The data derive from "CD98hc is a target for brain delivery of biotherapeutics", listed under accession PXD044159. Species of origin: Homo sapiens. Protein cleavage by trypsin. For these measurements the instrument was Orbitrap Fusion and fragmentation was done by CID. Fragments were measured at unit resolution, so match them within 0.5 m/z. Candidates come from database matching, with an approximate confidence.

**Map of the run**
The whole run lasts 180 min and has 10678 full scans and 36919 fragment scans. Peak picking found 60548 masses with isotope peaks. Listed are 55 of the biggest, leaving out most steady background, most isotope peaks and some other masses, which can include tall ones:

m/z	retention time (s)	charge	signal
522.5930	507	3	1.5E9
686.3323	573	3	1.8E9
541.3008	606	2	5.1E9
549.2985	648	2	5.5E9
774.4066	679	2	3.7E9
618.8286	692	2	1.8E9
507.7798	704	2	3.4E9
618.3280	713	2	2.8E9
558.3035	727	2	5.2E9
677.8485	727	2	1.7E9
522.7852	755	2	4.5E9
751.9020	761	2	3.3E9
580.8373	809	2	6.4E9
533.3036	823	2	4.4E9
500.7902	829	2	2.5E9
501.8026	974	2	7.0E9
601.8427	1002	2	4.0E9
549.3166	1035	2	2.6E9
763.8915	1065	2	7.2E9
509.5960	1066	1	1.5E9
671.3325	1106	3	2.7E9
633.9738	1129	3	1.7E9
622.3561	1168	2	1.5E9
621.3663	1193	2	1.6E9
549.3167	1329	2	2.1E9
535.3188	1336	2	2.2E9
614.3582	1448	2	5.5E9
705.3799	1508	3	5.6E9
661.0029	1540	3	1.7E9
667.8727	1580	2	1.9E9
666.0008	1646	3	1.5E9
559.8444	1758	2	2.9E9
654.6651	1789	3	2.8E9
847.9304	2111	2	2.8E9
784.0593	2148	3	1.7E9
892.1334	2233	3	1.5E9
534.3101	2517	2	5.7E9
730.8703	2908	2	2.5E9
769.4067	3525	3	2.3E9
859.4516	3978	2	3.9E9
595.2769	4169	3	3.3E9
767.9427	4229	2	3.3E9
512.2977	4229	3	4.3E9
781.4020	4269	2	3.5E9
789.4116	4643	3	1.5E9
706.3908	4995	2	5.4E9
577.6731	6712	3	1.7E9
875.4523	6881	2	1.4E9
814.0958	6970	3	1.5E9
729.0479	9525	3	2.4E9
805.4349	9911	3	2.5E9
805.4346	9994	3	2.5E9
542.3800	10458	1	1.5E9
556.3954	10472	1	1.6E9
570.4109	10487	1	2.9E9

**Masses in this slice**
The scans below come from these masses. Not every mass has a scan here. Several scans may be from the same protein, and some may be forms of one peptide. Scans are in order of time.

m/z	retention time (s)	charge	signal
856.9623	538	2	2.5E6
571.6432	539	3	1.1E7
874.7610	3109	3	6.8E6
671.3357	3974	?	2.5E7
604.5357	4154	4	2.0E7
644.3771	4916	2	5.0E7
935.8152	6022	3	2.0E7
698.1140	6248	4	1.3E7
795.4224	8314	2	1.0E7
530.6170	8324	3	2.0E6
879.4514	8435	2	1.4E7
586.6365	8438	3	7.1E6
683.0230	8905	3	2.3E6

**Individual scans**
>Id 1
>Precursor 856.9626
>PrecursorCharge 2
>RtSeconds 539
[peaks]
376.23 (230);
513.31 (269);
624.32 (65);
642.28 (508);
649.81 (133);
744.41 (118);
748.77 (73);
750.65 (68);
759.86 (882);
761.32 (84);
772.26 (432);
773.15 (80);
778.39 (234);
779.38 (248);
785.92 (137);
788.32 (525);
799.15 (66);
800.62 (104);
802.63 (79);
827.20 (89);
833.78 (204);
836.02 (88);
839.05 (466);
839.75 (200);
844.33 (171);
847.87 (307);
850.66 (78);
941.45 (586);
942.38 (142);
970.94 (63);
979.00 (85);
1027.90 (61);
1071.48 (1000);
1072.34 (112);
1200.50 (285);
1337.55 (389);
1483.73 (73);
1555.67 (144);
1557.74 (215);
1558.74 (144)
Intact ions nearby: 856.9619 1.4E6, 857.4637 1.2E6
Possible sequences:
1) HGGYK(tmt)PSDEHK(tmt): very high, 99%
Ions assigned: 1071.48 [b8+] | 759.86 [y9++] | 941.45 [y6+] | 788.32 [y10++] | 642.28 [y3+] | 772.26 [b5+] | 1337.55 [b10+] | 847.87 [precursor-H2O++] | 1200.50 [b9+] | 513.31 [y2+] | 779.38 [y10-H2O++] | 376.23 [y1+] | 1557.74 [y10-H2O+] | 844.33 [y5+] | 942.38 [y6+ 13C] | 649.81 [y7++] | 744.41 [a5+] | 1072.34 [b8+ 13C] | 773.15 [b5+ 13C] | 624.32 [y3-H2O+]

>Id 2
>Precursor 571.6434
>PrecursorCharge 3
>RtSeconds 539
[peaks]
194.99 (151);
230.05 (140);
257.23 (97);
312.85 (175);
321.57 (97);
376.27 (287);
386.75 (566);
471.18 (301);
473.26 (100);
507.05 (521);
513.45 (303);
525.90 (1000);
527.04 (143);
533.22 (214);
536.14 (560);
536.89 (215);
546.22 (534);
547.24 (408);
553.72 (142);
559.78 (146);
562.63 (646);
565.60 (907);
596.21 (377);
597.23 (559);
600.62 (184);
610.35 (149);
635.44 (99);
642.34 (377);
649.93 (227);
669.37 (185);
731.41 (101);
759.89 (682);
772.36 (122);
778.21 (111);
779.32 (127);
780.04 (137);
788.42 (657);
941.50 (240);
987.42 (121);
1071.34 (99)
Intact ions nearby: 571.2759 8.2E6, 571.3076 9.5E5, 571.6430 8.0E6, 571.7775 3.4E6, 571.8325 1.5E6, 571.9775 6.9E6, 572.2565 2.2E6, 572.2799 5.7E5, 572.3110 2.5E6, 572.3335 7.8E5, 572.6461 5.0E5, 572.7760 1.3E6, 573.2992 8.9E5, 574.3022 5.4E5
The same neutral mass as scan 1, at another charge and at about the same time. Shared peaks include that scan's b5+, y1+, y2+, y3+, y6+, y7++, y9++ and y10++.
Possible sequences:
1) HGGYK(tmt)PSDEHK(tmt): very high, 99%
Ions assigned: 525.90 [y10+++] | 565.60 [precursor-H2O+++] | 759.89 [y9++] | 788.42 [y10++] | 386.75 [b5++] | 536.14 [b8++] | 507.05 [y9+++] | 642.34 [y3+] | 513.45 [y2+] | 471.18 [y6++] | 376.27 [y1+] | 941.50 [y6+] | 649.93 [y7++] | 669.37 [b10++] | 600.62 [b9++] | 194.99 [b2+] | 772.36 [b5+] | 731.41 [y8++] | 257.23 [y2++]

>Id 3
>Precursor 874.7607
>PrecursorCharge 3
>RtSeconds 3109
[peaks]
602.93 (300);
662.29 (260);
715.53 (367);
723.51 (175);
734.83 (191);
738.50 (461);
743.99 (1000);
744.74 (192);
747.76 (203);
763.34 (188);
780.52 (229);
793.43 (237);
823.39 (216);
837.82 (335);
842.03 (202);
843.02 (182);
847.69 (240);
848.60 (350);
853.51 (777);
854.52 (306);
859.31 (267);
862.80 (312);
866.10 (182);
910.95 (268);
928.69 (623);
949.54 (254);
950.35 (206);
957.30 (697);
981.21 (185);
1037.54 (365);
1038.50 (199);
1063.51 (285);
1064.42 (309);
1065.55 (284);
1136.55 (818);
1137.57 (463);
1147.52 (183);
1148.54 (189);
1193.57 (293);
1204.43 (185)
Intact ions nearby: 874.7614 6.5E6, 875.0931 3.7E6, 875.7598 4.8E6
Possible sequences:
1) (tmt)-TGPP(ox)GP(ox)P(ox)GVVGPQGPTGETGPM(ox)GER: very low, 10%
2) (tmt)-TGP(ox)P(ox)GPP(ox)GVVGPQGPTGETGPM(ox)GER: very low, 10%
3) (tmt)-TGPP(ox)GP(ox)P(ox)GVVGPQGPTGETGP(ox)MGER: very low, 5%
4) (tmt)-TGP(ox)P(ox)GPP(ox)GVVGPQGPTGETGP(ox)MGER: very low, 5%
5) something else: moderate, 70%
The peaks do not settle the modification site.
Ions assigned (top candidate): 743.99 [y15++] | 1136.55 [b10+] | 1137.57 [b10+ 13C] | 738.50 [b14++] | 715.53 [y14++] | 1037.54 [b9+] | 837.82 [b16++] | 602.93 [y12++] | 1193.57 [b11+] | 662.29 [y6+] | 949.54 [y9+] | 793.43 [y16++] | 1038.50 [b9+ 13C] | 763.34 [y7+] | 981.21 [b19++] | 1204.43 [y12+] | 1147.52 [y11+] | 866.10 [b17++]

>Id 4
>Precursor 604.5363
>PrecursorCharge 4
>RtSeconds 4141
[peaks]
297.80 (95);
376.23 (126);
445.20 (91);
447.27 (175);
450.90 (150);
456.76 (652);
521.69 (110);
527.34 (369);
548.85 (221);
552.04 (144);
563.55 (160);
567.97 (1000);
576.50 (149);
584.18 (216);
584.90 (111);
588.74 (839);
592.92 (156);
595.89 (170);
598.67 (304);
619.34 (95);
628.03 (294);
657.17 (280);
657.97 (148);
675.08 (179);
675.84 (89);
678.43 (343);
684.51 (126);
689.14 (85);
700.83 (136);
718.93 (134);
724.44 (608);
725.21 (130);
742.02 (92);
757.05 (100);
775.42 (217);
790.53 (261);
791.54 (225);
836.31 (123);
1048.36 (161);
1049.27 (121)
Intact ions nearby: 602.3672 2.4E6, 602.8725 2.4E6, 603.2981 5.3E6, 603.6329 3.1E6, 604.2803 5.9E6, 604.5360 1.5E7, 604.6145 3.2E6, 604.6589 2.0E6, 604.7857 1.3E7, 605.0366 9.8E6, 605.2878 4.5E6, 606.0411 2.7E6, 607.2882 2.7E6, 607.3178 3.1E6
Possible sequences:
1) FPAEDEFPDLSAHNNHM(ox)AK(tmt): very high, 99%
Ions assigned: 456.76 [y10+++] | 724.44 [y17+++] | 527.34 [y12+++] | 628.03 [y9++] | 657.17 [b17+++] | 790.53 [y12++] | 548.85 [y7++] | 447.27 [y2+] | 1048.36 [b9+] | 576.50 [y13+++ or y3-H2O+] | 700.83 [y16+++] | 376.23 [y1+] | 684.51 [y10++] | 836.31 [b7+] | 1049.27 [b9+ 13C] | 297.80 [y3++] | 742.02 [y11++] | 445.20 [b4+] | 689.14 [b6+]

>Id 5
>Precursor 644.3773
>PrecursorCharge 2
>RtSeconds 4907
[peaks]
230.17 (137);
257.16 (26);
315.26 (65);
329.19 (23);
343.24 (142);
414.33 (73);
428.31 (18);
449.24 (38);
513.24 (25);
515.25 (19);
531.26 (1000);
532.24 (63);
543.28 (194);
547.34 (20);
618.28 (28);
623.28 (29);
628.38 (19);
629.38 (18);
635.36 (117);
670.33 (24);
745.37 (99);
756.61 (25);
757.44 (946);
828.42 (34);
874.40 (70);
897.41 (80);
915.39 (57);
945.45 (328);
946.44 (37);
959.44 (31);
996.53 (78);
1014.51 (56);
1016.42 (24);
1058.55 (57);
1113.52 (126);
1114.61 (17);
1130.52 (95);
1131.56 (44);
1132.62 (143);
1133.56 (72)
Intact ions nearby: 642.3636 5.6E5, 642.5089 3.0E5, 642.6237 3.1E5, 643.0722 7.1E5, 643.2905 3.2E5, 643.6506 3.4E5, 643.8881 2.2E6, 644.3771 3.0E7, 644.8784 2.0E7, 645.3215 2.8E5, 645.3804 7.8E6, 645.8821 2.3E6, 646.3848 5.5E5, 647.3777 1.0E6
Possible sequences:
1) (tmt)-IAEVDASVVR: very high, 99%
Ions assigned: 531.26 [y5+] | 757.44 [b5+] | 945.45 [y9+] | 543.28 [b3+] | 343.24 [b1+] | 1113.52 [b9+] | 635.36 [precursor-H2O++] | 745.37 [y7+] | 897.41 [b7-H2O+] | 996.53 [b8-H2O+] | 414.33 [b2+] | 874.40 [y8+] | 315.26 [a1+] | 532.24 [y5+ 13C] | 915.39 [b7+] | 1014.51 [b8+] | 946.44 [y9+ 13C] | 828.42 [b6+] | 513.24 [y5-H2O+] | 628.38 [y6-H2O+] | 515.25 [a3+] | 1114.61 [b9+ 13C]

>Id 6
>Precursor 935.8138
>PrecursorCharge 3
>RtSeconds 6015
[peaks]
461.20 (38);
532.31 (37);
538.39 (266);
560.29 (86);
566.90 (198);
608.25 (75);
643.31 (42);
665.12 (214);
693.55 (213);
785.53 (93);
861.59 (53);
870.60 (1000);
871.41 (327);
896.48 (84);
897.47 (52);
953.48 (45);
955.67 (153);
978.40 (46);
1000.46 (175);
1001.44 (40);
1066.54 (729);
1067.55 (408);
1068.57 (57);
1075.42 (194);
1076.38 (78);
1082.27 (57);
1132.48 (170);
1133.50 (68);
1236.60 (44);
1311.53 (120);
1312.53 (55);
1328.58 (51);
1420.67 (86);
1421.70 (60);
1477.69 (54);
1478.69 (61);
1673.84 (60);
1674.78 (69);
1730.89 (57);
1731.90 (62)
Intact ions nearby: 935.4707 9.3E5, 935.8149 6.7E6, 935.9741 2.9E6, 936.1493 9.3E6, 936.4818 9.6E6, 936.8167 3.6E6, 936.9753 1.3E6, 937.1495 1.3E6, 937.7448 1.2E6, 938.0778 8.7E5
Possible sequences:
1) (tmt)-DGLQGPVGLP(ox)GP(ox)AGPVGP(ox)P(ox)GEDGDK(tmt): low, 40%
2) something else: low, 60%
Ions assigned: 870.60 [y16++] | 1066.54 [b9+] | 1067.55 [b9+ 13C] | 538.39 [y8++] | 665.12 [y11++] | 693.55 [y12++] | 566.90 [y9++] | 1075.42 [y8+] | 1132.48 [y9+] | 955.67 [y18++] | 1311.53 [y11-NH3+] | 785.53 [y14++] | 1420.67 [b13+] | 896.48 [b7+] | 1076.38 [y8+ 13C] | 1674.78 [b16+ 13C] | 1133.50 [y9+ 13C] | 1731.90 [b17+ 13C] | 1478.69 [b14+ 13C] | 1673.84 [b16+] | 1421.70 [b13+ 13C] | 1082.27 [y21++] | 1730.89 [b17+] | 1312.53 [y11-NH3+ 13C] | 1477.69 [b14+] | 861.59 [y16-H2O++] | 897.47 [b7+ 13C] | 1328.58 [y11+] | 953.48 [b8+] | 1236.60 [b11+] | 643.31 [b4+]

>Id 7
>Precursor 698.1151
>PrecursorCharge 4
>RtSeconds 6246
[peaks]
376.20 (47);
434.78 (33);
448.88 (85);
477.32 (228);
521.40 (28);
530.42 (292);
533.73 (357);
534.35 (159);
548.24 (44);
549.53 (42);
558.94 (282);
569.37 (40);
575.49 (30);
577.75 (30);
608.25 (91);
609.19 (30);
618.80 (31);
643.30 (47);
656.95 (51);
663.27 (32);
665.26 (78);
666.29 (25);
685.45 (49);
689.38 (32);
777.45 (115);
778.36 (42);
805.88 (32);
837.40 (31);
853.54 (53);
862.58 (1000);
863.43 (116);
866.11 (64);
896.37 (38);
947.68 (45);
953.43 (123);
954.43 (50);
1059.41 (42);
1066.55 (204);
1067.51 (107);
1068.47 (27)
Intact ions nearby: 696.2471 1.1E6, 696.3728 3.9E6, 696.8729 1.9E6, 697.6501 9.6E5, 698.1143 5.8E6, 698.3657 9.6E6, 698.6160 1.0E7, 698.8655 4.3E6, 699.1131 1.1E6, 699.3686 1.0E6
Possible sequences:
1) (tmt)-DGLQGPVGLP(ox)GP(ox)AGPVGPP(ox)GEDGDK(tmt): low, 60%
2) (tmt)-DGLQGPVGLP(ox)GPAGP(ox)VGPP(ox)GEDGDK(tmt): very low, 5%
3) something else: very low, 35%
The peaks do not settle the modification site.
Ions assigned (top candidate): 862.58 [y16++] | 533.73 [b9++] | 530.42 [y8++] | 558.94 [y9++] | 477.32 [b8++] | 1066.55 [b9+] | 953.43 [b8+] | 777.45 [y14++] | 1067.51 [b9+ 13C] | 608.25 [y10++] | 448.88 [b7++] | 866.11 [b17++] | 656.95 [y11++] | 954.43 [b8+ 13C] | 685.45 [y12++] | 376.20 [y1+] | 643.30 [b4+] | 548.24 [y3+] | 1059.41 [y8+] | 896.37 [b7+] | 663.27 [y4+] | 805.88 [y15++] | 837.40 [b16++]

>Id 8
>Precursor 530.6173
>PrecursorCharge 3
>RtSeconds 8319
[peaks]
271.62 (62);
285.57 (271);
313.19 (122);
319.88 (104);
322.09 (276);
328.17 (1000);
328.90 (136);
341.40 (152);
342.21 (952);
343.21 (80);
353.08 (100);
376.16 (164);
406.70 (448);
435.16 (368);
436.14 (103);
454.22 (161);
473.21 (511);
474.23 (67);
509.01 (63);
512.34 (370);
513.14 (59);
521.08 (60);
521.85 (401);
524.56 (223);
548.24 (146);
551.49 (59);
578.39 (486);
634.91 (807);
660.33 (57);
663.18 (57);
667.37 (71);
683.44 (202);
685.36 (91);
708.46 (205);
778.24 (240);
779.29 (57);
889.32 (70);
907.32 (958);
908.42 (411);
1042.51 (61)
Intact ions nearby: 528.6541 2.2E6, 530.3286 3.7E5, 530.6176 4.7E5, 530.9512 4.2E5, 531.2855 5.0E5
Possible sequences:
1) (tmt)-ENPIEDDLIFR: very high, 99%
Ions assigned: 907.32 [y7+] | 342.21 [b4++] | 634.91 [b9++] | 473.21 [b2+] | 578.39 [b8++] | 406.70 [b5++] | 908.42 [y7+ 13C] | 521.85 [b7++] | 435.16 [y3+] | 322.09 [y2+] | 285.57 [b3++] | 778.24 [y6+] | 524.56 [precursor-H2O+++] | 708.46 [b10++] | 683.44 [b4+] | 454.22 [y7++] | 548.24 [y4+] | 436.14 [y3+ 13C] | 889.32 [y7-H2O+] | 474.23 [b2+ 13C] | 1042.51 [b7+] | 779.29 [y6+ 13C] | 663.18 [y5+]

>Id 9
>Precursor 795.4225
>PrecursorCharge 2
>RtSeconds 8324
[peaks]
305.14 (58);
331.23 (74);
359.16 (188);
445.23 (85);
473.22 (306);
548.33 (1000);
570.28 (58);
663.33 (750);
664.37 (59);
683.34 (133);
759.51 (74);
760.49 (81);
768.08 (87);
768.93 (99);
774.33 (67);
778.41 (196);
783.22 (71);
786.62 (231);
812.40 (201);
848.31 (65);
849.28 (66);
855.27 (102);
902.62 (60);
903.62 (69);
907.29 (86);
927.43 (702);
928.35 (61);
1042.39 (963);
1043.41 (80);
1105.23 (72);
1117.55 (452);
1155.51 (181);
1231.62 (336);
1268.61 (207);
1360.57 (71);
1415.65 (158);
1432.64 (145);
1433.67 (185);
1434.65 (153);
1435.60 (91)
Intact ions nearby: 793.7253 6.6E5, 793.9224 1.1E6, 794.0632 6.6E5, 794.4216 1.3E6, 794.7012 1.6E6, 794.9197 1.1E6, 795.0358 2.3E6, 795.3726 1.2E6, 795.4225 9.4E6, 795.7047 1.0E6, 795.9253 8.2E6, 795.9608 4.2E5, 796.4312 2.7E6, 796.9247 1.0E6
The same neutral mass as scan 8, in a different charge state and at about the same time. Shared peaks include that scan's b2+, b4+, b7+, y4+, y5+, y6+ and y7+.
Possible sequences:
1) (tmt)-ENPIEDDLIFR: very high, 99%
Ions assigned: 548.33 [y4+] | 1042.39 [b7+] | 663.33 [y5+] | 927.43 [b6+] | 1117.55 [y9+] | 1231.62 [y10+] | 473.22 [b2+] | 786.62 [precursor-H2O++] | 1268.61 [b9+] | 812.40 [b5+] | 778.41 [y6+] | 359.16 [b1+] | 1155.51 [b8+] | 1415.65 [b10+] | 683.34 [b4+] | 907.29 [y7+] | 445.23 [a2+] | 1043.41 [b7+ 13C] | 331.23 [a1+] | 928.35 [b6+ 13C] | 664.37 [y5+ 13C] | 305.14 [y2-NH3+] | 570.28 [b3+]

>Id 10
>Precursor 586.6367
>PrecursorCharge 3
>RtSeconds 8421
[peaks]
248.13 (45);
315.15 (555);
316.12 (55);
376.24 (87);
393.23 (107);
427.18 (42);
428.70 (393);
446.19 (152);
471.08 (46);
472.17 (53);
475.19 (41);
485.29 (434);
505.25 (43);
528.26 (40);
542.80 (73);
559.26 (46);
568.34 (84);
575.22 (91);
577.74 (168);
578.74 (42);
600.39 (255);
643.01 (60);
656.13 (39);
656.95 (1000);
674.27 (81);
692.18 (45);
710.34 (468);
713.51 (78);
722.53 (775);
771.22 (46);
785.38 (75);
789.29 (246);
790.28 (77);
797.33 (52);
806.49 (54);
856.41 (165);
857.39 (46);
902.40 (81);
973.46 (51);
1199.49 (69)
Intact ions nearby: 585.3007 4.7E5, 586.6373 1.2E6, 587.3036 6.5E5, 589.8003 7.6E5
Possible sequences:
1) (tmt)-LEQGQAIDDLMPAQ: very high, 99%
Ions assigned: 656.95 [b10++] | 722.53 [b11++] | 315.15 [y3+] | 485.29 [b7++] | 428.70 [b6++] | 600.39 [b3+ or b9++] | 789.29 [y7+] | 856.41 [b6+] | 446.19 [y4+] | 393.23 [b5++] | 674.27 [y6+] | 902.40 [y8+] | 713.51 [b11-H2O++] | 790.28 [y7+ 13C] | 785.38 [b5+] | 542.80 [b8++] | 1199.49 [b9+] | 806.49 [b13++] | 472.17 [b2+] | 797.33 [b13-H2O++] | 973.46 [y9+] | 559.26 [y5+] | 857.39 [b6+ 13C]

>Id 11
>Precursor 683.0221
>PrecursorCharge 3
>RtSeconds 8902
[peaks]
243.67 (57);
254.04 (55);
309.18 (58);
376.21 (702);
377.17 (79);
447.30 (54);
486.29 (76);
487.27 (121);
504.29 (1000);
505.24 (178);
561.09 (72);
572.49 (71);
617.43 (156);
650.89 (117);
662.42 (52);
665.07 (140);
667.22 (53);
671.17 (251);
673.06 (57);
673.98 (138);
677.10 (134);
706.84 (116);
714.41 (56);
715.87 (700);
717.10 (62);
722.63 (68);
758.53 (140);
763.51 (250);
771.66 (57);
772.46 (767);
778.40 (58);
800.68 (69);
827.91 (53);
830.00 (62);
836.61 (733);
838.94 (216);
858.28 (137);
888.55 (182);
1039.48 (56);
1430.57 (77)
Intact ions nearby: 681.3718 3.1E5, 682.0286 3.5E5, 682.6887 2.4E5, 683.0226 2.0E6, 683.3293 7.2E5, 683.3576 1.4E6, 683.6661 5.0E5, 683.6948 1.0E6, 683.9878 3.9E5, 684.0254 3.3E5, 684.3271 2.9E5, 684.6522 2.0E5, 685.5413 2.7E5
Possible sequences:
1) ASIVDDIHSTFDELQK(tmt): very high, 99%
Ions assigned: 504.29 [y2+] | 772.46 [b14++] | 836.61 [b15++] | 376.21 [y1+] | 715.87 [b13++] | 763.51 [b14-H2O++] | 838.94 [y12++] | 888.55 [y13++] | 505.24 [y2+ 13C] | 617.43 [y3+] | 677.10 [precursor-H2O+++] | 487.27 [y2-NH3+] | 706.84 [b13-H2O++] | 377.17 [y1+ 13C] | 1430.57 [b13+] | 830.00 [y12-H2O++] | 309.18 [y3++] | 714.41 [b7+] | 1039.48 [b10+] | 254.04 [b3-H2O+] | 667.22 [y9++]

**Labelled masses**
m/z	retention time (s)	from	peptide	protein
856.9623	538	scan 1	HGGYK(tmt)PSDEHK(tmt)	CKB
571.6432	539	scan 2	HGGYK(tmt)PSDEHK(tmt)	CKB
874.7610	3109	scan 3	(tmt)-TGPP(ox)GP(ox)P(ox)GVVGPQGPTGETGPM(ox)GER (only a guess)	COL5A1, if the peptide is right
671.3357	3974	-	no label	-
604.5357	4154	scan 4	FPAEDEFPDLSAHNNHM(ox)AK(tmt)	CKB
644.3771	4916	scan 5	(tmt)-IAEVDASVVR	UQCRC1
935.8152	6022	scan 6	(tmt)-DGLQGPVGLP(ox)GP(ox)AGPVGP(ox)P(ox)GEDGDK(tmt) (only a guess)	COL5A1, if the peptide is right
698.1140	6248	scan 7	(tmt)-DGLQGPVGLP(ox)GP(ox)AGPVGPP(ox)GEDGDK(tmt) (uncertain)	COL5A1, if the peptide is right
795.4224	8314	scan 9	(tmt)-ENPIEDDLIFR	TRIM2
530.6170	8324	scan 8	(tmt)-ENPIEDDLIFR	TRIM2
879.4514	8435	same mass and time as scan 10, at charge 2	(tmt)-LEQGQAIDDLMPAQ	CKB
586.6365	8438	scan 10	(tmt)-LEQGQAIDDLMPAQ	CKB
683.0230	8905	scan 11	ASIVDDIHSTFDELQK(tmt)	TRIM2

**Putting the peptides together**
- Scans 1, 2, 4 and 10: 3 peptides of Creatine kinase B-type (CKB, P12277). These scans cover residues 14-32, 97-107 and 367-380 of its 381 residues.
- Scans 8, 9 and 11: 2 peptides of Tripartite motif-containing protein 2 (TRIM2, Q9C040). These scans cover residues 198-213 and 465-475 of its 744 residues.